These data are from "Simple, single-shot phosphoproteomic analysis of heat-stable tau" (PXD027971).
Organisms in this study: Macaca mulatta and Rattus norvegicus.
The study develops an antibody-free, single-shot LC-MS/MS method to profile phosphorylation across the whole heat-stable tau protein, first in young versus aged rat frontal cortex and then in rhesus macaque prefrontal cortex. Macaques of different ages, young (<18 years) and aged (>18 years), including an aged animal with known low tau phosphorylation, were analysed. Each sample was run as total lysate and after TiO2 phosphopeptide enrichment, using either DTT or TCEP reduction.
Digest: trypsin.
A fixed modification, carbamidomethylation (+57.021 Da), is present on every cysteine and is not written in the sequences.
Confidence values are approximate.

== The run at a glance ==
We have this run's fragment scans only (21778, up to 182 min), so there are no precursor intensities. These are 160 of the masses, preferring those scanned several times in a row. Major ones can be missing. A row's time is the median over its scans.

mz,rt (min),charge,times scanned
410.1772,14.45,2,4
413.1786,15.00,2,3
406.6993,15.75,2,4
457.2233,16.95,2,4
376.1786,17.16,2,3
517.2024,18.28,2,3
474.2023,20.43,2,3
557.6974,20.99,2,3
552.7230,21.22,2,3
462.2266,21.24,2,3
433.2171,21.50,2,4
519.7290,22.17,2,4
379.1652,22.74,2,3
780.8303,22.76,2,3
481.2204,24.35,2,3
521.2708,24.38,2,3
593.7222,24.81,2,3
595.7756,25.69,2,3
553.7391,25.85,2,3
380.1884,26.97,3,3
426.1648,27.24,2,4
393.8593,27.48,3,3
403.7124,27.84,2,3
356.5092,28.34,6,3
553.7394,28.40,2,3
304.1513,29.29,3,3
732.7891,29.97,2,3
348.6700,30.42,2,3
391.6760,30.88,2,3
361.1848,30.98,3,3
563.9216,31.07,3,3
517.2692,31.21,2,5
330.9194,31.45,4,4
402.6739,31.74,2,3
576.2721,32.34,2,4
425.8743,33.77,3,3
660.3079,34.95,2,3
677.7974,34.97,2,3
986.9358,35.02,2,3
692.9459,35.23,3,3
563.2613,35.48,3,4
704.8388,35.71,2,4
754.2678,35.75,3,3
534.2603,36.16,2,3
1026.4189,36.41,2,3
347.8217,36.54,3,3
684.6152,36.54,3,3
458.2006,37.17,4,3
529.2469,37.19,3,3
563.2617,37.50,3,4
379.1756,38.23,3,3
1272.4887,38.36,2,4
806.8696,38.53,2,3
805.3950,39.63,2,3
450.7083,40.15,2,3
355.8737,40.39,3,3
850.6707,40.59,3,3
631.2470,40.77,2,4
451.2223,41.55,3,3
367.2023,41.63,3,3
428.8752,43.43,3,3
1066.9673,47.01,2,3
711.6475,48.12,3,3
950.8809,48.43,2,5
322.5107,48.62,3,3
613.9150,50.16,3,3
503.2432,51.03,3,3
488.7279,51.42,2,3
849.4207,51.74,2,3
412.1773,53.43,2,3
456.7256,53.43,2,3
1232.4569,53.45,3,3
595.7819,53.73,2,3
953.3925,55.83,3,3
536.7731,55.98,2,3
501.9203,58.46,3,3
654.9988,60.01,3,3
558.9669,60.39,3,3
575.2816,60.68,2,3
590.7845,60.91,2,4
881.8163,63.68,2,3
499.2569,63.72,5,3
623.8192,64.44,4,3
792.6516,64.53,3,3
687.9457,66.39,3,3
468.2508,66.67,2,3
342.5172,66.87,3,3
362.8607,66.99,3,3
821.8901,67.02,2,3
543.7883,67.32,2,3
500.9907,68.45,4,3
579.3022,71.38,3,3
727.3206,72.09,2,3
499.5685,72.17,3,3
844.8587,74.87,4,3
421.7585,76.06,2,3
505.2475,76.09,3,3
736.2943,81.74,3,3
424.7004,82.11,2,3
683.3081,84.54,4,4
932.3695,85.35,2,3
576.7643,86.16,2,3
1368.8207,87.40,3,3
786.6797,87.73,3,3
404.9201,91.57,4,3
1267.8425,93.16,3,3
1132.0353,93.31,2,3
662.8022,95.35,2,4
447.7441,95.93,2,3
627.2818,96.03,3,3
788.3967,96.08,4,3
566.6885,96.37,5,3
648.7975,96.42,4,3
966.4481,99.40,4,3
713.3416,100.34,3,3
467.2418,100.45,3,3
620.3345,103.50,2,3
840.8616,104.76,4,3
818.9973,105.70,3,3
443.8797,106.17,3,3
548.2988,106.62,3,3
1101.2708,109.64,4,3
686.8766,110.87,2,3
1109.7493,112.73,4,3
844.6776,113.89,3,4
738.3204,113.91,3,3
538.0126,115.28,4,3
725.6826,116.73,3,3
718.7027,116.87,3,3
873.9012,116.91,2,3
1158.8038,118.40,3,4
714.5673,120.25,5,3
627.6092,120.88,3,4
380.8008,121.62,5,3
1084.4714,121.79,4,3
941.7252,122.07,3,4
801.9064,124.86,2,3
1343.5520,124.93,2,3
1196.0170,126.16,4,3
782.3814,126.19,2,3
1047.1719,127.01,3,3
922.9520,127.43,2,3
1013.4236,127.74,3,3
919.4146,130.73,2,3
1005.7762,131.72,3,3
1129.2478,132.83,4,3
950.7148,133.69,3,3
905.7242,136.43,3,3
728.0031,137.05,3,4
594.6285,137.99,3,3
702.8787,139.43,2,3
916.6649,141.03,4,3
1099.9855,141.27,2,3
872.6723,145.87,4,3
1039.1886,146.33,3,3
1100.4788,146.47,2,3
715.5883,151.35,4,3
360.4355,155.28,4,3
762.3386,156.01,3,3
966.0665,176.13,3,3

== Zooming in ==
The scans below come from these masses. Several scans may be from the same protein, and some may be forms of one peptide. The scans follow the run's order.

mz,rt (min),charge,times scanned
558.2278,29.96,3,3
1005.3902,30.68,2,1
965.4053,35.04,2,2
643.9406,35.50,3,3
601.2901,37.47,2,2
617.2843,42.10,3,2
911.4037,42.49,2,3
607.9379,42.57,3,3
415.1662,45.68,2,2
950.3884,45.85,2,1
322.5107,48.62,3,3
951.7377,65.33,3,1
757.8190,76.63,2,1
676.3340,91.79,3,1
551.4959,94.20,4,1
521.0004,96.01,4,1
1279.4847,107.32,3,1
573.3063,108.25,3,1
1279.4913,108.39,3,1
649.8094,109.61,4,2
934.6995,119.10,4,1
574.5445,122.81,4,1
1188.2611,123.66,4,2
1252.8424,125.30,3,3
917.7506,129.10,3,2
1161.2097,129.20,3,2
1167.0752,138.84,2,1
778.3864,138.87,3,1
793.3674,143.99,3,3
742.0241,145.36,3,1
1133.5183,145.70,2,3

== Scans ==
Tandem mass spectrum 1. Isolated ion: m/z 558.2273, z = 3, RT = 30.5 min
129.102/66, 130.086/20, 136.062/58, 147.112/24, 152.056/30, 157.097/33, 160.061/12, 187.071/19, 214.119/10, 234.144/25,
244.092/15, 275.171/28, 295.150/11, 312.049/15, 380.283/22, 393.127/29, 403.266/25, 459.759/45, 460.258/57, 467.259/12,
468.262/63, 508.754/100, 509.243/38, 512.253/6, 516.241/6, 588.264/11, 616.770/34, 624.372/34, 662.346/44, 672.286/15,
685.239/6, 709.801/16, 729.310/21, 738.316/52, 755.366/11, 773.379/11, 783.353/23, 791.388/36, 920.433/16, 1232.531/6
Fragment assignments: 147.112 [y1]; 275.171 [y3]; 403.266 [y4]; 662.346 [y7]; 791.388 [y8]; 920.433 [y9]; 157.097 [b2]; 214.119 [b3]; 130.086 [y1-NH3]; 773.379 [y8-H2O]; 516.241 [y10-H2O++]; 588.264 [y12-H3PO4++]; 1232.531 [y13-H3PO4]; 616.770 [y13-H3PO4++]; 709.801 [y15-H3PO4++]; 738.316 [y16-H3PO4++]; 129.102 [a2]; 244.092 [internal GGE]
Match: VGGEGGS[Phospho]EEEGSDKGAK
Probability correct: 99%
Lower-ranked matches: none close

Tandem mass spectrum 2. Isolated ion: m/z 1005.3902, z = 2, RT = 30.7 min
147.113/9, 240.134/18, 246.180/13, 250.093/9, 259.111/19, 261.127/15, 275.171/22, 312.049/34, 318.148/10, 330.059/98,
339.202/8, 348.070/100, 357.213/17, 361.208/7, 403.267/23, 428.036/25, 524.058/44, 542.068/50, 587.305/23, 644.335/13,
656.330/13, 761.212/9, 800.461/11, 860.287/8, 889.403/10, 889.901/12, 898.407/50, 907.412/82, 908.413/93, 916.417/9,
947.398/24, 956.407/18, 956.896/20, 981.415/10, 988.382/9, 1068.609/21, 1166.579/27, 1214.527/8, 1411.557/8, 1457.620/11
Against scan 1, this peptide measures about 337.11 Da heavier. Shared peaks include scan 1's y1, y3 and y4.
Fragment assignments: 147.113 [y1]; 275.171 [y3]; 403.267 [y4]; 357.213 [b3]; 587.305 [y6-H3PO4]; 644.335 [y7-H3PO4]; 240.134 [b2-H2O]; 339.202 [b3-H2O]; 956.407 [parent-H3PO4++]
Match: EKVGGEGGS[Phospho]EEEGS[Phospho]DKGAK
Probability correct: 90%
Lower-ranked matches: none close

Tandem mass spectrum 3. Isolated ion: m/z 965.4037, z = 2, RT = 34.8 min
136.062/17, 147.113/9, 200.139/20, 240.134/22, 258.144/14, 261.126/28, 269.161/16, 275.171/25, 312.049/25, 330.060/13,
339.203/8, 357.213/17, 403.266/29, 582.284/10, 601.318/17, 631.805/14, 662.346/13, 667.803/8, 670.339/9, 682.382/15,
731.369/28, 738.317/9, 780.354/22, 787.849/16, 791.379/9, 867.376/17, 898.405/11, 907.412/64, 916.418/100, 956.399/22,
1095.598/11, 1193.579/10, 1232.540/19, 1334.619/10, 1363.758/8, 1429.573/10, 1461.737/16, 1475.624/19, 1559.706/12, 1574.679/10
Against scan 2, the neutral mass is about 79.97 Da lighter. Shared peaks include that scan's b3, y1, y3 and y4.
Fragment assignments: 147.113 [y1]; 275.171 [y3]; 403.266 [y4]; 662.346 [y7]; 258.144 [b2]; 357.213 [b3]; 200.139 [y2-H2O]; 1232.540 [y13-H3PO4]; 1475.624 [y16-H3PO4]; 738.317 [y16-H3PO4++]; 1574.679 [y17-H3PO4]; 787.849 [y17-H3PO4++]; 240.134 [b2-H2O]; 339.203 [b3-H2O]; 582.284 [b6-H2O]; 1429.573 [b15-H3PO4]; 916.418 [parent-H3PO4++]; 956.399 [parent-H2O++]
Match: EKVGGEGGS[Phospho]EEEGSDKGAK
Probability correct: 90%
Lower-ranked matches: none close

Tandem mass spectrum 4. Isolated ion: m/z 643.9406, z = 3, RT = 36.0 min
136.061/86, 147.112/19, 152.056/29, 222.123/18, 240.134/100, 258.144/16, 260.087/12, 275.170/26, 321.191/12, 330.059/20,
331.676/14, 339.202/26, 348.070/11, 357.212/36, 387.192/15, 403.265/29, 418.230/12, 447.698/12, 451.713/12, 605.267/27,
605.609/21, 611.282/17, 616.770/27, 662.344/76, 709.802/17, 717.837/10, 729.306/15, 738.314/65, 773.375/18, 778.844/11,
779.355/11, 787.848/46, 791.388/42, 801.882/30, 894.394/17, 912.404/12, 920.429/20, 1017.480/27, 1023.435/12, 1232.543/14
The same neutral mass as scan 3, at another charge. The peaks in common include scan 3's b2, b3, y1, y3, y4 and y7.
Fragment assignments: 147.112 [y1]; 275.170 [y3]; 403.265 [y4]; 662.344 [y7]; 331.676 [y7++]; 791.388 [y8]; 920.429 [y9]; 258.144 [b2]; 357.212 [b3]; 773.375 [y8-H2O]; 387.192 [y8-H2O++]; 451.713 [y9-H2O++]; 1232.543 [y13-H3PO4]; 616.770 [y13-H3PO4++]; 709.802 [y15-H3PO4++]; 738.314 [y16-H3PO4++]; 787.848 [y17-H3PO4++]; 240.134 [b2-H2O]; 339.202 [b3-H2O]; 912.404 [b10-H3PO4]; 611.282 [parent-H3PO4+++]; 260.087 [internal GSD]
Match: EKVGGEGGS[Phospho]EEEGSDKGAK
Probability correct: 99%
Lower-ranked matches: none close

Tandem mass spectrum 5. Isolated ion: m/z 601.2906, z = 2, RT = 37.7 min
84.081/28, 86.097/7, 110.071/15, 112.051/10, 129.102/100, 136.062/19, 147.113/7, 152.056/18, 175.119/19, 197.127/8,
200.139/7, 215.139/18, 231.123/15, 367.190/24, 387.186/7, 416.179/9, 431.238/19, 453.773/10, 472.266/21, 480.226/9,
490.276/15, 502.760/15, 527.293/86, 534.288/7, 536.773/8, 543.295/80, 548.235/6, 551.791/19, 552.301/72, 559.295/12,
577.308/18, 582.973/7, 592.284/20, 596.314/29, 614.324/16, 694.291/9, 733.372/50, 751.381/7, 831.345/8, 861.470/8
Fragment assignments: 175.119 [y1]; 527.293 [y5]; 694.291 [y6]; 831.345 [y7]; 416.179 [y7++]; 480.226 [y8++]; 536.773 [y9++]; 596.314 [y6-H3PO4]; 733.372 [y7-H3PO4]; 367.190 [y7-H3PO4++]; 861.470 [y8-H3PO4]; 431.238 [y8-H3PO4++]; 490.276 [b4-H2O]; 577.308 [b5-H3PO4]; 215.139 [a2]; 552.301 [parent-H3PO4++]; 592.284 [parent-H2O++]; 84.081 [immonium K-NH3]; 86.097 [immonium L/I]; 110.071 [immonium H]
Match: EIKHS[Phospho]PGPTR
Probability correct: 99%
Lower-ranked matches: none close

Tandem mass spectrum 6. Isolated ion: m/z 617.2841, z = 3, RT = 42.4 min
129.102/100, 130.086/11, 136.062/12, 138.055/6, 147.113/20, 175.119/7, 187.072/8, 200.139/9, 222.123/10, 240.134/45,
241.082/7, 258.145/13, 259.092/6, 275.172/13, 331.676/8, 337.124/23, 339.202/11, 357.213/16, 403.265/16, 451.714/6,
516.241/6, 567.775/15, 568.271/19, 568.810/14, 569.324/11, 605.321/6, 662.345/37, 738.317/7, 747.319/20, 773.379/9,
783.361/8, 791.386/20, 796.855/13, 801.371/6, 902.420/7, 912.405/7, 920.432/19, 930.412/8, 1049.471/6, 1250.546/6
Against scan 3, the neutral mass is about 79.96 Da lighter. The peaks in common include that scan's b2, b3, y1, y3, y4 and y7.
Fragment assignments: 147.113 [y1]; 275.172 [y3]; 403.265 [y4]; 605.321 [y6]; 662.345 [y7]; 331.676 [y7++]; 791.386 [y8]; 920.432 [y9]; 1049.471 [y10]; 1250.546 [y13]; 747.319 [y16++]; 796.855 [y17++]; 258.145 [b2]; 357.213 [b3]; 801.371 [b9]; 930.412 [b10]; 129.102 [y1-H2O]; 130.086 [y1-NH3]; 200.139 [y2-H2O]; 773.379 [y8-H2O]; 902.420 [y9-H2O]; 451.714 [y9-H2O++]; 738.317 [y16-H2O++]; 240.134 [b2-H2O]; 339.202 [b3-H2O]; 783.361 [b9-H2O]; 912.405 [b10-H2O]; 187.072 [internal GE]; 241.082 [internal EE-H2O]; 259.092 [internal EE]
Match: EKVGGEGGSEEEGSDKGAK
Probability correct: 99%
Lower-ranked matches: none close

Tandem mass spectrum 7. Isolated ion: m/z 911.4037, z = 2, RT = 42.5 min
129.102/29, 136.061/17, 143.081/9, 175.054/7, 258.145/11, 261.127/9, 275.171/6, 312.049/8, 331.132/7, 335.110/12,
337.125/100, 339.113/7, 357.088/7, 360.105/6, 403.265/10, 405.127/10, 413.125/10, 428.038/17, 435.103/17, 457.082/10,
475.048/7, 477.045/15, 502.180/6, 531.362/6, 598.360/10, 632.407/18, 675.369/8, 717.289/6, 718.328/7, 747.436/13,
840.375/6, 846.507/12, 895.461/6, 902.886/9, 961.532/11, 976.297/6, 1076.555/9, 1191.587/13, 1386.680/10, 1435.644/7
Fragment assignments: 275.171 [y2]; 403.265 [y3]; 531.362 [y4]; 632.407 [y5]; 747.436 [y6]; 846.507 [y7]; 961.532 [y8]; 1076.555 [y9]; 1191.587 [y10]; 1435.644 [y12]; 718.328 [y12++]; 840.375 [y14++]; 143.081 [b2]; 502.180 [b5]; 976.297 [b9]; 129.102 [y1-H2O]; 258.145 [y2-NH3]; 902.886 [parent-NH3++]; 360.105 [internal EDD]
Match: AAEDDEDDDVDTKKQK
Probability correct: 99%
Lower-ranked matches: none close

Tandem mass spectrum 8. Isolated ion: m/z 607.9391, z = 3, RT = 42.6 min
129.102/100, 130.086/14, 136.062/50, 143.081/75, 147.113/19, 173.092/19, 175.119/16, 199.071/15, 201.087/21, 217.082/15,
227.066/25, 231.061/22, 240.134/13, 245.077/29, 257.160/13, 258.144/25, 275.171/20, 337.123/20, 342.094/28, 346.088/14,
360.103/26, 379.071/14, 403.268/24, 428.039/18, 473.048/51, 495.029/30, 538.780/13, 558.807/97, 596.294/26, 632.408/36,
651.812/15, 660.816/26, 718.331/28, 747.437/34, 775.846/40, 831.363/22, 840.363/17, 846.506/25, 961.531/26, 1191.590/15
The same neutral mass as scan 7, in a different charge state and at about the same time. Shared peaks include scan 7's y3, y5, y6, y7, y8, y10, y12++ and y14++.
Fragment assignments: 147.113 [y1]; 275.171 [y2]; 403.268 [y3]; 632.408 [y5]; 747.437 [y6]; 846.506 [y7]; 961.531 [y8]; 538.780 [y9++]; 1191.590 [y10]; 596.294 [y10++]; 660.816 [y11++]; 718.331 [y12++]; 775.846 [y13++]; 840.363 [y14++]; 143.081 [b2]; 129.102 [y1-H2O]; 130.086 [y1-NH3]; 257.160 [y2-H2O]; 258.144 [y2-NH3]; 651.812 [y11-H2O++]; 831.363 [y14-H2O++]; 173.092 [internal AE-CO]; 199.071 [internal DT-H2O]; 201.087 [internal AE]; 217.082 [internal DT]; 227.066 [internal ED-H2O]; 231.061 [internal DD]; 245.077 [internal ED]; 342.094 [internal EDD-H2O]; 346.088 [internal DDD]; 360.103 [internal EDD]
Match: AAEDDEDDDVDTKKQK
Probability correct: 99%
Lower-ranked matches: none close

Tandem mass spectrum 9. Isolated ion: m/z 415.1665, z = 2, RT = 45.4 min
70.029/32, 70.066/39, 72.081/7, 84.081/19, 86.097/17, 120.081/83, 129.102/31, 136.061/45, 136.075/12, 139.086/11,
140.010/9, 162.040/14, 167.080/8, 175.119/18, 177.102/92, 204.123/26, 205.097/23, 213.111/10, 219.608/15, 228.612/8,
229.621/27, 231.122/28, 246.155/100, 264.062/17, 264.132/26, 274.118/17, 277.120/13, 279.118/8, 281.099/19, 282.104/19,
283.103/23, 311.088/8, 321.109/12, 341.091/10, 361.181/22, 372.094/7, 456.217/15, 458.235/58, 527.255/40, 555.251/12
Fragment assignments: 175.119 [y1]; 246.155 [y2]; 361.181 [y3]; 458.235 [y4]; 229.621 [y4++]; 205.097 [b2]; 372.094 [b3]; 527.255 [y5-H3PO4]; 264.132 [y5-H3PO4++]; 274.118 [b3-H3PO4]; 177.102 [a2]; 70.066 [immonium P]; 120.081 [immonium F]
Match: GFS[Phospho]PDAR
Probability correct: 99%
Lower-ranked matches: none close

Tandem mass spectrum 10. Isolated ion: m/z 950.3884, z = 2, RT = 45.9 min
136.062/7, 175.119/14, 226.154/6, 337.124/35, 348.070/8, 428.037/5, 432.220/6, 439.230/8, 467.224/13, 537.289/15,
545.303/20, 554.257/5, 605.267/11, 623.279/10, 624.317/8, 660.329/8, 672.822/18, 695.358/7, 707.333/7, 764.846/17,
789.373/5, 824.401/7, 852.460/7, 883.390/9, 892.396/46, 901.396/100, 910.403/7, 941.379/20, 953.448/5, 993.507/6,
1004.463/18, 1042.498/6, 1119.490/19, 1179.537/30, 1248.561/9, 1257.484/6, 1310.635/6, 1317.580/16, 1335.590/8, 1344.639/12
Fragment assignments: 175.119 [y1]; 537.289 [y4]; 624.317 [y5]; 695.358 [y6]; 824.401 [y7]; 953.448 [y8]; 1179.537 [y10]; 467.224 [b4]; 554.257 [b5]; 1248.561 [y11-H3PO4]; 1335.590 [y12-H3PO4]; 623.279 [b6-H3PO4]; 439.230 [a4]
Match: LSEHSS[Phospho]PEEEASPHQR
Probability correct: 98%
Lower-ranked matches: none close

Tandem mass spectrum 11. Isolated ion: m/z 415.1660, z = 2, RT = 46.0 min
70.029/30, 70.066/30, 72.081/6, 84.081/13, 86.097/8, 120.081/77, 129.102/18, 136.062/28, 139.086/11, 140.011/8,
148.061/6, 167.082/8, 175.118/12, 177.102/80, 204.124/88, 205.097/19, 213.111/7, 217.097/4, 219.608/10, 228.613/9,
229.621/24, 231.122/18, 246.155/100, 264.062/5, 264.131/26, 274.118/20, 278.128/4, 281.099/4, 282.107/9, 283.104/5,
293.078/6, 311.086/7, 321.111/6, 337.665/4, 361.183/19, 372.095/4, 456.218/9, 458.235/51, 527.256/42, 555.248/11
The same precursor as scan 9. The peaks in common include that scan's b2, b3, y1, y2, y3, y4 and y4++.
Fragment assignments: 175.118 [y1]; 246.155 [y2]; 361.183 [y3]; 458.235 [y4]; 229.621 [y4++]; 205.097 [b2]; 372.095 [b3]; 527.256 [y5-H3PO4]; 264.131 [y5-H3PO4++]; 337.665 [y6-H3PO4++]; 274.118 [b3-H3PO4]; 177.102 [a2]; 70.066 [immonium P]; 120.081 [immonium F]
Match: GFS[Phospho]PDAR
Probability correct: 99%
Lower-ranked matches: none close

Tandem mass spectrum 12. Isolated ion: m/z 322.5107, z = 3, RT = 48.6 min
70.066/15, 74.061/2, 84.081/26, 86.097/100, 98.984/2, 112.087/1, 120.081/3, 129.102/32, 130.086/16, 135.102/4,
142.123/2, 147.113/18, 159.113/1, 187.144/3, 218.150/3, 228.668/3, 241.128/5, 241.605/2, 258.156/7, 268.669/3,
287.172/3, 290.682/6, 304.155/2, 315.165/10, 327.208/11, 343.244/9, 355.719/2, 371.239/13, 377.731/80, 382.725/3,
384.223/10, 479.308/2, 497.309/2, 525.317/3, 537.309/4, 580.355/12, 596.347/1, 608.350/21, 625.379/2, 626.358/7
Fragment assignments: 147.113 [y1]; 74.061 [y1++]; 218.150 [y2]; 241.605 [y4++]; 371.239 [b3]; 129.102 [y1-H2O]; 130.086 [y1-NH3]; 287.172 [y3-H3PO4]; 384.223 [y4-H3PO4]; 497.309 [y5-H3PO4]; 327.208 [y6-H3PO4++]; 377.731 [y7-H3PO4++]; 187.144 [a2]; 343.244 [a3]; 258.156 [internal TR]; 70.066 [immonium P]; 84.081 [immonium K-NH3]; 86.097 [immonium L/I]; 112.087 [immonium R-NH3]
Match: LTRIPS[Phospho]AK
Probability correct: 99%
Lower-ranked matches: none close

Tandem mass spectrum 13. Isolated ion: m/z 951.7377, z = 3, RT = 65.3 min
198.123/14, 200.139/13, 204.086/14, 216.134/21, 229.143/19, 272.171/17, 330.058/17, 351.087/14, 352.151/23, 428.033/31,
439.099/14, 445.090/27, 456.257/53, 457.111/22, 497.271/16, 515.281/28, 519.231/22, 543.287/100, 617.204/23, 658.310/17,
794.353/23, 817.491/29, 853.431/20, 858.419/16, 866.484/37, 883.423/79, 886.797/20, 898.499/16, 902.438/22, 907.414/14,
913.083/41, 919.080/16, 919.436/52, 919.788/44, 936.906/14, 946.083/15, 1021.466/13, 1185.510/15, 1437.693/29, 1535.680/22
Fragment assignments: 456.257 [y4]; 543.287 [y5]; 658.310 [y6]; 883.423 [y8]; 515.281 [b5]; 858.419 [b8]; 794.353 [b14++]; 1185.510 [y21-H3PO4++]; 497.271 [b5-H2O]; 936.906 [b17-H3PO4++]; 919.080 [parent-H3PO4+++]
Match: LGSKEEVDEDRDVDESS[Phospho]PQDSPPSR
Probability correct: 80%
Lower-ranked matches: LGSKEEVDEDRDVDES[Phospho]SPQDSPPSR (5%)

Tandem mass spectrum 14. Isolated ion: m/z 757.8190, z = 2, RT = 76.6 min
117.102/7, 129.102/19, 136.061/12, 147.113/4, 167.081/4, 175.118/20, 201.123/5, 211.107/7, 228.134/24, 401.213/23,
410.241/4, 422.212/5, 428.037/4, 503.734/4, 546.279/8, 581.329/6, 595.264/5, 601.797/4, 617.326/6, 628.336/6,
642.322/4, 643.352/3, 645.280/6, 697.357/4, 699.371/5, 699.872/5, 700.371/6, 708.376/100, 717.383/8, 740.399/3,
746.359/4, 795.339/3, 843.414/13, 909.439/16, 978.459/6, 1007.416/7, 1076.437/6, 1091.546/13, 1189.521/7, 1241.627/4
Fragment assignments: 175.118 [y1]; 401.213 [y3]; 628.336 [y6]; 795.339 [y7]; 1007.416 [y9]; 228.134 [b2]; 697.357 [y7-H3PO4]; 909.439 [y9-H3PO4]; 1076.437 [y10-H3PO4]; 1189.521 [y11-H3PO4]; 595.264 [y11-H3PO4++]; 211.107 [b2-NH3]; 410.241 [b4-H3PO4]
Match: VQIS[Phospho]PDS[Phospho]GGLPER
Probability correct: 99%
Lower-ranked matches: none close

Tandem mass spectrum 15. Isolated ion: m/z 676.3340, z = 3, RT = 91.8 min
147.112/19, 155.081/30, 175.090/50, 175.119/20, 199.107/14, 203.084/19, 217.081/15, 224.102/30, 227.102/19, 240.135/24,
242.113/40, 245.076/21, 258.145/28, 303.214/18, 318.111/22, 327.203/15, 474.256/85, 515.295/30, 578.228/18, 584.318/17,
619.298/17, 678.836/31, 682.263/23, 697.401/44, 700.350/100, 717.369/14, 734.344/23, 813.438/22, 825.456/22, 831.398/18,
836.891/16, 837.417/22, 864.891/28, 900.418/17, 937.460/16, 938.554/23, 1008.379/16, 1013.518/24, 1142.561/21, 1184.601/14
Fragment assignments: 147.112 [y1]; 474.256 [y4]; 700.350 [y6]; 813.438 [y7]; 1013.518 [y9]; 1142.561 [y10]; 836.891 [y15++]; 155.081 [b2]; 242.113 [b3]; 258.145 [y2-H2O]; 224.102 [b3-H2O]
Match: GPSLGEDTKEAELPEPTEK
Probability correct: 99%
Lower-ranked matches: none close

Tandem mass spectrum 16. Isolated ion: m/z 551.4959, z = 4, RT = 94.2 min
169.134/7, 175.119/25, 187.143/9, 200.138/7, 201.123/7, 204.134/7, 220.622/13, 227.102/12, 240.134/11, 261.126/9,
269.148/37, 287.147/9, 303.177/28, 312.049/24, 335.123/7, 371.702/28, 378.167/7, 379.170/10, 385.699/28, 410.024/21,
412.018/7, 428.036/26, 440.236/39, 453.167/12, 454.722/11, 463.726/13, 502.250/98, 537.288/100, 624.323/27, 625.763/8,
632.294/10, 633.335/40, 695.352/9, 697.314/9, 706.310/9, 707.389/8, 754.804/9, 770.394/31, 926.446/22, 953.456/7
Against scan 10, this peptide measures about 303.19 Da heavier. Recurring here: that scan's y1, y4, y5 and y6.
Fragment assignments: 175.119 [y1]; 303.177 [y2]; 440.236 [y3]; 220.622 [y3++]; 537.288 [y4]; 269.148 [y4++]; 624.323 [y5]; 695.352 [y6]; 633.335 [b5]; 770.394 [b6]; 385.699 [b6++]; 625.763 [b10++]; 754.804 [b12++]; 287.147 [b2-NH3]; 926.446 [b8-H3PO4]; 463.726 [b8-H3PO4++]; 201.123 [internal LS]; 227.102 [internal PE]
Match: FRLSEHSS[Phospho]PEEEASPHQR
Probability correct: 80%
Lower-ranked matches: FRLSEHS[Phospho]SPEEEASPHQR (20%)

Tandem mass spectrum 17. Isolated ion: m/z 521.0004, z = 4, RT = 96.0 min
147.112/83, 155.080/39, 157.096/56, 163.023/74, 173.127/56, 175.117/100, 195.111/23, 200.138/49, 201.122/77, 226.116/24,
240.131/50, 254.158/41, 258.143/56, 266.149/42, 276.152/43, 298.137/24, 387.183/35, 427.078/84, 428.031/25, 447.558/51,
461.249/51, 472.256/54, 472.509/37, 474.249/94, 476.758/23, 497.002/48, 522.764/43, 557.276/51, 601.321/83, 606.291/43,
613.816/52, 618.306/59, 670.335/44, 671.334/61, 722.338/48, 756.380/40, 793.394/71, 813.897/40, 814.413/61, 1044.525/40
Fragment assignments: 147.112 [y1]; 1044.525 [y10]; 522.764 [y10++]; 157.096 [b2]; 557.276 [y11-H3PO4++]; 613.816 [y12-H3PO4++]; 671.334 [y13-H3PO4++]; 756.380 [y15-H3PO4++]; 813.897 [y16-H3PO4++]; 387.183 [internal TN[Deamidated]GL]
Match: GVVTN[Deamidated]GLDLS[Phospho]PADEKKGGDK
Probability correct: 85%
Lower-ranked matches: something unlisted (15%)

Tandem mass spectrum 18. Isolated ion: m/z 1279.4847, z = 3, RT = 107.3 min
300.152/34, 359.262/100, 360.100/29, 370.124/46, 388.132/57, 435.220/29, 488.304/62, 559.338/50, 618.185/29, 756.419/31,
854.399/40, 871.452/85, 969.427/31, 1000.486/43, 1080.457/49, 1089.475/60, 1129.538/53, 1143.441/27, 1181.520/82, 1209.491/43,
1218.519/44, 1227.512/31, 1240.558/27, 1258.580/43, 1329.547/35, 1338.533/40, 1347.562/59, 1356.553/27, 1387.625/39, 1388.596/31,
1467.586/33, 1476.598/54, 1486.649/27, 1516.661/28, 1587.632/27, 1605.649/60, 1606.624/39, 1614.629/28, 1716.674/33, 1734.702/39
Fragment assignments: 359.262 [y3]; 488.304 [y4]; 559.338 [y5]; 854.399 [y7]; 969.427 [y8]; 1227.512 [y10]; 1356.553 [y11]; 1614.629 [y13]; 300.152 [b3]; 1089.475 [b9]; 1218.519 [b10]; 1347.562 [b11]; 1476.598 [b12]; 1605.649 [b13]; 1734.702 [b14]; 756.419 [y7-H3PO4]; 871.452 [y8-H3PO4]; 1000.486 [y9-H3PO4]; 1080.457 [y9-H2O]; 1129.538 [y10-H3PO4]; 1209.491 [y10-H2O]; 1258.580 [y11-H3PO4]; 1338.533 [y11-H2O]; 1387.625 [y12-H3PO4]; 1467.586 [y12-H2O]; 1516.661 [y13-H3PO4]; 1329.547 [b11-H2O]; 1587.632 [b13-H2O]; 1716.674 [b14-H2O]; 360.100 [internal EDD]; 370.124 [internal EEE-H2O]; 388.132 [internal EEE]
Match: ELGYPREEDEEEEEDDEEEEEEEDS[Phospho]QAEVLK
Probability correct: 90%
Lower-ranked matches: none close

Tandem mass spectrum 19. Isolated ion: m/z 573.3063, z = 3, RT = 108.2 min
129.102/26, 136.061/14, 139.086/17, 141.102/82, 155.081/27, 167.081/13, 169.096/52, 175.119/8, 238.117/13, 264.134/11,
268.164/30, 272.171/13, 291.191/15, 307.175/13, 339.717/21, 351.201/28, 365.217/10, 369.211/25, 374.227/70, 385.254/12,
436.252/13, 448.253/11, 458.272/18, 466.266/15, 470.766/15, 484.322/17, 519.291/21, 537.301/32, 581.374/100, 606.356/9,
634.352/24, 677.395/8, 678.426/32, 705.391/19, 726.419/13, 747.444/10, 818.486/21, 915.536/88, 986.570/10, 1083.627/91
Fragment assignments: 175.119 [y1]; 272.171 [y2]; 385.254 [y3]; 484.322 [y4]; 581.374 [y5]; 291.191 [y5++]; 678.426 [y6]; 339.717 [y6++]; 169.096 [b2]; 436.252 [b5]; 537.301 [b6]; 634.352 [b7]; 705.391 [b8]; 747.444 [y7-H3PO4]; 374.227 [y7-H3PO4++]; 818.486 [y8-H3PO4]; 915.536 [y9-H3PO4]; 458.272 [y9-H3PO4++]; 986.570 [y10-H3PO4]; 1083.627 [y11-H3PO4]; 726.419 [y15-H3PO4++]; 519.291 [b6-H2O]; 141.102 [a2]; 606.356 [a7]; 677.395 [a8]; 155.081 [internal PG]; 268.164 [internal PGL]; 365.217 [internal PPGL]; 369.211 [internal PGLT]; 466.266 [internal PPGLT]
Match: APPGLTPAPAS[Phospho]PPVLPR
Probability correct: 99%
Lower-ranked matches: none close

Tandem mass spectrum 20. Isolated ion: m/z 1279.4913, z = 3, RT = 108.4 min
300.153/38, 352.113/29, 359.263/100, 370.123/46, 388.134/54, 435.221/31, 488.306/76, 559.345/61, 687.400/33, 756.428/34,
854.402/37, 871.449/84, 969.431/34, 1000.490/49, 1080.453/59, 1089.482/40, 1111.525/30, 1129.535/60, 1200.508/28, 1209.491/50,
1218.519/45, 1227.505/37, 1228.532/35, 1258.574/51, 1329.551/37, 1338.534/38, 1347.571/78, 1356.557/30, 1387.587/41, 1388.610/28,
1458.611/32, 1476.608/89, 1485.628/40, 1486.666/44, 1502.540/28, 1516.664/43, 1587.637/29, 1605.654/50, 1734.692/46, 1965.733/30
Same precursor as scan 18. The peaks in common include that scan's b14, y3, y4, y5, y7, y8, y10 and y11.
Fragment assignments: 359.263 [y3]; 488.306 [y4]; 559.345 [y5]; 687.400 [y6]; 854.402 [y7]; 969.431 [y8]; 1227.505 [y10]; 1356.557 [y11]; 300.153 [b3]; 1089.482 [b9]; 1218.519 [b10]; 1347.571 [b11]; 1476.608 [b12]; 1605.654 [b13]; 1734.692 [b14]; 756.428 [y7-H3PO4]; 871.449 [y8-H3PO4]; 1000.490 [y9-H3PO4]; 1080.453 [y9-H2O]; 1129.535 [y10-H3PO4]; 1209.491 [y10-H2O]; 1258.574 [y11-H3PO4]; 1338.534 [y11-H2O]; 1516.664 [y13-H3PO4]; 1200.508 [b10-H2O]; 1329.551 [b11-H2O]; 1458.611 [b12-H2O]; 1587.637 [b13-H2O]; 370.123 [internal EEE-H2O]; 388.134 [internal EEE]
Match: ELGYPREEDEEEEEDDEEEEEEEDS[Phospho]QAEVLK
Probability correct: 99%
Lower-ranked matches: none close

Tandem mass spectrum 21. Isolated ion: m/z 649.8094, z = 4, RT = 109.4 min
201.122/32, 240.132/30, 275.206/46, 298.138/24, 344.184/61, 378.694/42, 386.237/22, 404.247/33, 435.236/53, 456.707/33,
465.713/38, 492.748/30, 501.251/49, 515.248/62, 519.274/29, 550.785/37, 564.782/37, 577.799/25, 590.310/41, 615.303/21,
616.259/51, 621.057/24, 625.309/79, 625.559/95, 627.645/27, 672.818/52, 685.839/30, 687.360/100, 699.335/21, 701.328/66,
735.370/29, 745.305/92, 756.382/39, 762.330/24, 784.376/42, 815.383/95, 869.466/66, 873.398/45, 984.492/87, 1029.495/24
Fragment assignments: none made
Match: unassigned

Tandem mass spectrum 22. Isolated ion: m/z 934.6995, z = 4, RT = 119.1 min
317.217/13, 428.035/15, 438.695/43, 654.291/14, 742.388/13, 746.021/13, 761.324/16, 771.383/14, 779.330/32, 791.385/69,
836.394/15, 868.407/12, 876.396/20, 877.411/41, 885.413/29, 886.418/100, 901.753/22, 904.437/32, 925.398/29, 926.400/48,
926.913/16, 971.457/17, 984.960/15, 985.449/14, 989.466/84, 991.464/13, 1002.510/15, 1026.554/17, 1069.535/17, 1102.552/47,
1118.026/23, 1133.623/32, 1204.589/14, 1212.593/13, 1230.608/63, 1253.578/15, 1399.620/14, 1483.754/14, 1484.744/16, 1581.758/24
Fragment assignments: 1133.623 [y10]; 1581.758 [y14]; 791.385 [y14++]; 904.437 [y16++]; 1118.026 [y20++]; 1253.578 [y23++]; 779.330 [b8]; 438.695 [b9++]; 989.466 [b10]; 1102.552 [b11]; 1230.608 [b12]; 1204.589 [y23-H3PO4++]; 761.324 [b8-H2O]; 971.457 [b10-H2O]; 1212.593 [b12-H2O]; 654.291 [internal PAVCPE]
Match: HPTPGSSDPLIQPSSPAVCPEPPSS[Phospho]PKYVSSVTPR
Probability correct: 50%
Lower-ranked matches: HPTPGSSDPLIQPSSPAVCPEPPS[Phospho]SPKYVSSVTPR (10%); HPTPGSSDPLIQPSSPAVCPEPPSSPKYVSS[Phospho]VTPR (10%); HPTPGSSDPLIQPSSPAVCPEPPSSPKYVS[Phospho]SVTPR (10%); something unlisted (20%)

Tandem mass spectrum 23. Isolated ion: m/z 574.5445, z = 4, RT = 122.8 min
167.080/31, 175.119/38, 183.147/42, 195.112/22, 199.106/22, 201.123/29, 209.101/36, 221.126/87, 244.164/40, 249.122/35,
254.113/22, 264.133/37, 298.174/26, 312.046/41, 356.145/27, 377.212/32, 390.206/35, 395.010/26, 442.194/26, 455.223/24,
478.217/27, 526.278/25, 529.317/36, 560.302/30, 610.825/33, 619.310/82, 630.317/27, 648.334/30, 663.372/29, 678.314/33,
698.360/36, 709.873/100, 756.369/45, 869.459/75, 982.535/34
Fragment assignments: 175.119 [y1]; 390.206 [y4]; 619.310 [y6]; 756.369 [y7]; 869.459 [y8]; 982.535 [y9]; 560.302 [y10++]; 610.825 [y11++]; 709.873 [y13++]; 698.360 [y19+++]; 298.174 [internal PLS]
Match: TTS[Phospho]PPLSIPTTHLIHQTAGSR
Probability correct: 65%
Lower-ranked matches: TTSPPLS[Phospho]IPTTHLIHQTAGSR (15%); TT[Phospho]SPPLSIPTTHLIHQTAGSR (10%); T[Phospho]TSPPLSIPTTHLIHQTAGSR (5%)

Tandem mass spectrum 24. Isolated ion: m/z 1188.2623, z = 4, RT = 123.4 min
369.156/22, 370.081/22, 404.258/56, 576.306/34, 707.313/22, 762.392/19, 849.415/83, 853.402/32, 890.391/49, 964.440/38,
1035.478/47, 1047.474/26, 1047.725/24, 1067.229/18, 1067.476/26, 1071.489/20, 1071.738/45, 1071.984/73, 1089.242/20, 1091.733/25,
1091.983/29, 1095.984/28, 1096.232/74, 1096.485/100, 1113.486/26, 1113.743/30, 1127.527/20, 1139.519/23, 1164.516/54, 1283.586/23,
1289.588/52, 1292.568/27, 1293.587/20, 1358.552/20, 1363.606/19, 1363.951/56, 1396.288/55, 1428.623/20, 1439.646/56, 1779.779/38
Fragment assignments: none made
Match: no confident match

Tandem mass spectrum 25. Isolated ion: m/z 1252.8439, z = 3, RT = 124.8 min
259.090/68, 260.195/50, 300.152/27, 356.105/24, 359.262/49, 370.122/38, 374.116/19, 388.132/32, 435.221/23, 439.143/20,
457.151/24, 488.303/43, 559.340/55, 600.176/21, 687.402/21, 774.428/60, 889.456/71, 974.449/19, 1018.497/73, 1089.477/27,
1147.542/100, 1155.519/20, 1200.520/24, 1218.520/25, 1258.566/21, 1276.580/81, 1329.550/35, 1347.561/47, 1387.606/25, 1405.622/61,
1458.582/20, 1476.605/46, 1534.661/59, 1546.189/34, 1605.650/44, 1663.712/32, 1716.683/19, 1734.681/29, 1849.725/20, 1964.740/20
Relative to scan 18, this peptide measures about 79.92 Da lighter. Recurring here: scan 18's b10, b11, b12, b13, b14, y3, y4 and y5.
Fragment assignments: 260.195 [y2]; 359.262 [y3]; 488.303 [y4]; 559.340 [y5]; 687.402 [y6]; 774.428 [y7]; 889.456 [y8]; 1018.497 [y9]; 1147.542 [y10]; 1276.580 [y11]; 1405.622 [y12]; 1534.661 [y13]; 1663.712 [y14]; 300.152 [b3]; 974.449 [b8]; 1089.477 [b9]; 1218.520 [b10]; 1347.561 [b11]; 1476.605 [b12]; 1605.650 [b13]; 1734.681 [b14]; 1849.725 [b15]; 1964.740 [b16]; 1258.566 [y11-H2O]; 1387.606 [y12-H2O]; 1200.520 [b10-H2O]; 1329.550 [b11-H2O]; 1458.582 [b12-H2O]; 1716.683 [b14-H2O]; 259.090 [internal EE]; 356.105 [internal EED-H2O]; 370.122 [internal EEE-H2O]; 374.116 [internal EED]; 388.132 [internal EEE]
Match: ELGYPREEDEEEEEDDEEEEEEEDSQAEVLK
Probability correct: 99%
Lower-ranked matches: none close

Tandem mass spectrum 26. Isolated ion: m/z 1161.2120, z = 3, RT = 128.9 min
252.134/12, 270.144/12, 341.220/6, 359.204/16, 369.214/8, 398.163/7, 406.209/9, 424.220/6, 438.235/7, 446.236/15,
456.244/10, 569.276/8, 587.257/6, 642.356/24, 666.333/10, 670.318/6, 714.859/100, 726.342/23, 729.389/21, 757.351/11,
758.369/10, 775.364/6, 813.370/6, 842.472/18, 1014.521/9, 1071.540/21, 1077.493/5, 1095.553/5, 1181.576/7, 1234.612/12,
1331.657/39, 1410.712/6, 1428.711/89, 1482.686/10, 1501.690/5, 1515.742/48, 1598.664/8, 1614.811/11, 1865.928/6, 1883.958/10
Fragment assignments: 359.204 [y3]; 446.236 [y4]; 642.356 [y6]; 729.389 [y7]; 842.472 [y8]; 1014.521 [y10]; 1071.540 [y11]; 1234.612 [y12]; 1331.657 [y13]; 666.333 [y13++]; 1428.711 [y14]; 714.859 [y14++]; 1515.742 [y15]; 758.369 [y15++]; 1614.811 [y16]; 1883.958 [y19]; 1598.664 [b15]; 1410.712 [y14-H2O]; 1865.928 [y19-H2O]; 424.220 [b5-H3PO4]; 775.364 [b8-H3PO4]; 252.134 [internal PTA-H2O]; 270.144 [internal PTA]; 369.214 [internal PTAV]; 456.244 [internal PTAVS]
Match: SS[Phospho]PGLYTSPGQDSLQPTAVSPPYGGDISPVSPSR
Probability correct: 35%
Lower-ranked matches: SSPGLYTS[Phospho]PGQDSLQPTAVSPPYGGDISPVSPSR (25%); S[Phospho]SPGLYTSPGQDSLQPTAVSPPYGGDISPVSPSR (15%); SSPGLYT[Phospho]SPGQDSLQPTAVSPPYGGDISPVSPSR (5%); something unlisted (20%)

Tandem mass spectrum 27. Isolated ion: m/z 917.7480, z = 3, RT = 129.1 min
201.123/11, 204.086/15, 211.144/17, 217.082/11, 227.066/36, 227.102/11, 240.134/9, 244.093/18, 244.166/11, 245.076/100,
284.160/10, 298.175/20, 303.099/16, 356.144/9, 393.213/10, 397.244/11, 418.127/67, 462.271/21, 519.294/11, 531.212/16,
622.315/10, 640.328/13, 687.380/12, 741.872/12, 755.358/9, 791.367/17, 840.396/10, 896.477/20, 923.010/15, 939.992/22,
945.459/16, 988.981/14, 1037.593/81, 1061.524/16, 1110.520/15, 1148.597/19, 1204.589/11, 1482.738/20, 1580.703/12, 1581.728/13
Fragment assignments: none made
Match: unassigned

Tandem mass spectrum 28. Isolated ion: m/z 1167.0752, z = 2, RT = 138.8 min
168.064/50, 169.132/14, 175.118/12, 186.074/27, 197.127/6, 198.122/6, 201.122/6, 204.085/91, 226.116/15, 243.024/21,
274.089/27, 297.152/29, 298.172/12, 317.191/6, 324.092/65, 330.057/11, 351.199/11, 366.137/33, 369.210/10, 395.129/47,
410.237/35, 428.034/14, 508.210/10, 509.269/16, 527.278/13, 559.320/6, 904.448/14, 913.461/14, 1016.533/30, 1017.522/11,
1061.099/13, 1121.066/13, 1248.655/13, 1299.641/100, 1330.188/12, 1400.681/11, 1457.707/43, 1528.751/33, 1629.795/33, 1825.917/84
Fragment assignments: 175.118 [y1]; 317.191 [y3]; 559.320 [y5]; 1016.533 [y10]; 1299.641 [y13]; 1400.681 [y14]; 1457.707 [y15]; 1528.751 [y16]; 1629.795 [y17]; 1825.917 [y19]; 913.461 [y19++]; 324.092 [b3]; 395.129 [b4]; 508.210 [b5]; 904.448 [y19-H2O++]; 226.116 [b3-H3PO4]; 297.152 [b4-H3PO4]; 410.237 [b5-H3PO4]; 169.132 [internal PV-CO]; 197.127 [internal PV]; 201.122 [internal VT]; 298.172 [internal PVT]; 369.210 [internal PVTA]; 527.278 [internal PVTAGT]
Match: S[Phospho]GVALPVTAGTPADSEAGLLEAAR
Probability correct: 99%
Lower-ranked matches: none close

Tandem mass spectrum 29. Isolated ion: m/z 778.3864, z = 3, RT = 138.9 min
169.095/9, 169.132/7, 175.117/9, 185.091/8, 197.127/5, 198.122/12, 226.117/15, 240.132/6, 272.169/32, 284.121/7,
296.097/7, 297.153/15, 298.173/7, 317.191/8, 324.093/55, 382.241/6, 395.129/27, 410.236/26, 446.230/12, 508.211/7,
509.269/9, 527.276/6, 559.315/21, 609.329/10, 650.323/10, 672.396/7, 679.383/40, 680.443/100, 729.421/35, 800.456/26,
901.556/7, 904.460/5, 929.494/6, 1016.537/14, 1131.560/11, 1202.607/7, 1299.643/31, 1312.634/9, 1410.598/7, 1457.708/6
Same neutral mass as scan 28, at another charge and at about the same time. Recurring here: that scan's b4, b5, y1, y3, y5, y10, y13 and y15.
Fragment assignments: 175.117 [y1]; 317.191 [y3]; 446.230 [y4]; 559.315 [y5]; 672.396 [y6]; 729.421 [y7]; 800.456 [y8]; 929.494 [y9]; 1016.537 [y10]; 1131.560 [y11]; 1202.607 [y12]; 1299.643 [y13]; 650.323 [y13++]; 1457.708 [y15]; 324.093 [b3]; 395.129 [b4]; 508.211 [b5]; 904.460 [y19-H2O++]; 226.117 [b3-H3PO4]; 297.153 [b4-H3PO4]; 410.236 [b5-H3PO4]; 296.097 [a3]; 169.095 [internal PA]; 169.132 [internal PV-CO]; 197.127 [internal PV]; 284.121 [internal PAD]; 298.173 [internal PVT]; 527.276 [internal PVTAGT]
Match: S[Phospho]GVALPVTAGTPADSEAGLLEAAR
Probability correct: 99%
Lower-ranked matches: none close

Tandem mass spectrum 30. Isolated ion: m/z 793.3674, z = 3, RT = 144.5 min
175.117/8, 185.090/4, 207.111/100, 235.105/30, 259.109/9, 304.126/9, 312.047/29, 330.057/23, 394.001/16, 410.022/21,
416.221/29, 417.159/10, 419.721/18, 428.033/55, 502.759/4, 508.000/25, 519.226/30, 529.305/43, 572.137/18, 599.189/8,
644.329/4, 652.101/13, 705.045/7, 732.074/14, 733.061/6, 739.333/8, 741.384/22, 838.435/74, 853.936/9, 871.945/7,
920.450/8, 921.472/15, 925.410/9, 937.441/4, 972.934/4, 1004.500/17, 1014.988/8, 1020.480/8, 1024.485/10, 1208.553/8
Fragment assignments: 175.117 [y1]; 416.221 [y4]; 529.305 [y5]; 644.329 [y6]; 741.384 [y7]; 838.435 [y8]; 419.721 [y8++]; 235.105 [b2]; 921.472 [y9-H3PO4]; 304.126 [b3-H2O]; 207.111 [a2]
Match: SFSTGADLGHWVTT[Phospho]PPDIPGSR
Probability correct: 75%
Lower-ranked matches: SFSTGADLGHWVT[Phospho]TPPDIPGSR (5%); something unlisted (20%)

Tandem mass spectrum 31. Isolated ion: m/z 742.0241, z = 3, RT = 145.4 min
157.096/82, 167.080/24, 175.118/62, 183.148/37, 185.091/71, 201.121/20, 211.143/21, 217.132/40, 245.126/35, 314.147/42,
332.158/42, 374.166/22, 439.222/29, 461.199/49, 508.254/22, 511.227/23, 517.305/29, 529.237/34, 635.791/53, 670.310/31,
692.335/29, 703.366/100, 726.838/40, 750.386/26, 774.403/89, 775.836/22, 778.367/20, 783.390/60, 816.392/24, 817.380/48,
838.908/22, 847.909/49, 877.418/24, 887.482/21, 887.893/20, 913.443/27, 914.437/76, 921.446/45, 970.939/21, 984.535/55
Fragment assignments: 175.118 [y1]; 517.305 [y5]; 703.366 [y7]; 774.403 [y8]; 887.482 [y9]; 984.535 [y10]; 750.386 [y15++]; 245.126 [y2-NH3]; 529.237 [b6-H3PO4]; 314.147 [internal PFS-H2O]; 332.158 [internal PFS]
Match: AGS[Phospho]PFSPPPFSSPLAGEAAISR at M+1
Probability correct: 40%
Lower-ranked matches: AGSPFS[Phospho]PPPFSSPLAGEAAISR at M+1 (35%); AGSPFSPPPFSS[Phospho]PLAGEAAISR at M+1 (10%); something unlisted (15%)

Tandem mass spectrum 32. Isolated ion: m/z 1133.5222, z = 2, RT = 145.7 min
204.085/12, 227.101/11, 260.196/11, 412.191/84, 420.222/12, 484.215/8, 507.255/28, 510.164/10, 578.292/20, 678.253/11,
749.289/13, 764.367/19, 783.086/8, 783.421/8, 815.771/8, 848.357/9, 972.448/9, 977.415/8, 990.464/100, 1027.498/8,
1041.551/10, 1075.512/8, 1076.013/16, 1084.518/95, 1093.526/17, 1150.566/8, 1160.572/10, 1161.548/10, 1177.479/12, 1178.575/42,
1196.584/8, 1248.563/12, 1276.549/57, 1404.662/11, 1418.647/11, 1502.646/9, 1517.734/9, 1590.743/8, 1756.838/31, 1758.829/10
Fragment assignments: 260.196 [y2]; 420.222 [y3]; 507.255 [y4]; 578.292 [y5]; 764.367 [y6]; 990.464 [y8]; 1160.572 [y10]; 1418.647 [y12]; 1517.734 [y13]; 1756.838 [y16]; 1076.013 [y19++]; 510.164 [b4]; 678.253 [b6]; 749.289 [b7]; 848.357 [b8]; 977.415 [b9]; 1177.479 [b11]; 1276.549 [b12]; 1502.646 [b14]; 972.448 [y8-H2O]; 412.191 [b4-H3PO4]; 1178.575 [b12-H3PO4]; 1404.662 [b14-H3PO4]; 1590.743 [b15-H3PO4]; 1084.518 [parent-H3PO4++]; 227.101 [internal PE]; 484.215 [internal PEWA]
Match: DRAS[Phospho]PAAVEEAVPEWASCLK
Probability correct: 90%
Lower-ranked matches: none close

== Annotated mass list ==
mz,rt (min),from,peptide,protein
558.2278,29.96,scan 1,VGGEGGS[Phospho]EEEGSDKGAK,NEFM
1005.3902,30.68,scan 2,EKVGGEGGS[Phospho]EEEGS[Phospho]DKGAK,NEFM
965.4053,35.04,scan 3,EKVGGEGGS[Phospho]EEEGSDKGAK,NEFM
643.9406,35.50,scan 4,EKVGGEGGS[Phospho]EEEGSDKGAK,NEFM
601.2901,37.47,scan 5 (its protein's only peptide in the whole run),EIKHS[Phospho]PGPTR,OPTN (rests on one peptide)
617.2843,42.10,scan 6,EKVGGEGGSEEEGSDKGAK,NEFM
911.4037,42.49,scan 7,AAEDDEDDDVDTKKQK,PTMA
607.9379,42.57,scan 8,AAEDDEDDDVDTKKQK,PTMA
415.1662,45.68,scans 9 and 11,GFS[Phospho]PDAR,Parvalbumin (A0A8J8YLY9)
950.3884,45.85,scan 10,LSEHSS[Phospho]PEEEASPHQR,PPP1R1B
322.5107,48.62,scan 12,LTRIPS[Phospho]AK,Pea15
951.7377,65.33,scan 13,LGSKEEVDEDRDVDESS[Phospho]PQDSPPSR (site uncertain),MAPT
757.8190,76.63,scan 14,VQIS[Phospho]PDS[Phospho]GGLPER,KHSRP
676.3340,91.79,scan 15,GPSLGEDTKEAELPEPTEK,MAPT
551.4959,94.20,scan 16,FRLSEHSS[Phospho]PEEEASPHQR (site uncertain),PPP1R1B
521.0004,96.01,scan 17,GVVTN[Deamidated]GLDLS[Phospho]PADEKKGGDK,NEFM
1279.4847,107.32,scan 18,ELGYPREEDEEEEEDDEEEEEEEDS[Phospho]QAEVLK,PPP1R1B
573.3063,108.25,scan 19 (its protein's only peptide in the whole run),APPGLTPAPAS[Phospho]PPVLPR,AJM1 (rests on one peptide)
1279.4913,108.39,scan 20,ELGYPREEDEEEEEDDEEEEEEEDS[Phospho]QAEVLK,PPP1R1B
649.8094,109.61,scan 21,unknown,-
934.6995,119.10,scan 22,HPTPGSSDPLIQPSSPAVCPEPPSS[Phospho]PKYVSSVTPR (only a guess),"MAPT, if the peptide is right"
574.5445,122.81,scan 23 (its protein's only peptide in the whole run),TTS[Phospho]PPLSIPTTHLIHQTAGSR (site uncertain),ARHGAP21 (rests on one peptide)
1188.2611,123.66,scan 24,unknown,-
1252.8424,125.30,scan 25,ELGYPREEDEEEEEDDEEEEEEEDSQAEVLK,PPP1R1B
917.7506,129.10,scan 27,unknown,-
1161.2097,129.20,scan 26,SS[Phospho]PGLYTSPGQDSLQPTAVSPPYGGDISPVSPSR (site uncertain),Synaptopodin (G7MVM7)
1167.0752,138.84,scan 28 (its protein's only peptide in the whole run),S[Phospho]GVALPVTAGTPADSEAGLLEAAR,PLCL1 (rests on one peptide)
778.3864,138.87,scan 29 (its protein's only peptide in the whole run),S[Phospho]GVALPVTAGTPADSEAGLLEAAR,PLCL1 (rests on one peptide)
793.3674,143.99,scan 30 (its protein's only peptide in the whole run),SFSTGADLGHWVTT[Phospho]PPDIPGSR (uncertain),"SLC25A46, if the peptide is right (rests on one peptide)"
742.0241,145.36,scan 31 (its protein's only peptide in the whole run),AGS[Phospho]PFSPPPFSSPLAGEAAISR at M+1 (site uncertain),PDLIM2 (rests on one peptide)
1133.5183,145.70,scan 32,DRAS[Phospho]PAAVEEAVPEWASCLK,Synaptopodin (G7MVM7)

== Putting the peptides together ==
- Scans 1, 2, 3, 4, 6 and 17: 3 peptides of Neurofilament medium polypeptide (NEFM, F6XT64). These scans cover residues 778-796 and 831-850 of its 919 residues.
- Scans 10, 16, 18, 20 and 25: 3 peptides of Protein phosphatase 1 regulatory subunit 1B (PPP1R1B, F7CTZ0). These scans cover residues 39-56 and 113-143 of its 225 residues.
- Scans 13 and 15: 2 peptides of Microtubule-associated protein (MAPT, F6R387). These scans cover residues 212-236 and 339-357 of its 776 residues. Scan 22 may belong here too.
- Scans 26 and 32: 2 peptides of Synaptopodin (EGK_17028, G7MVM7). These scans cover residues 682-701 and 863-896 of its 929 residues.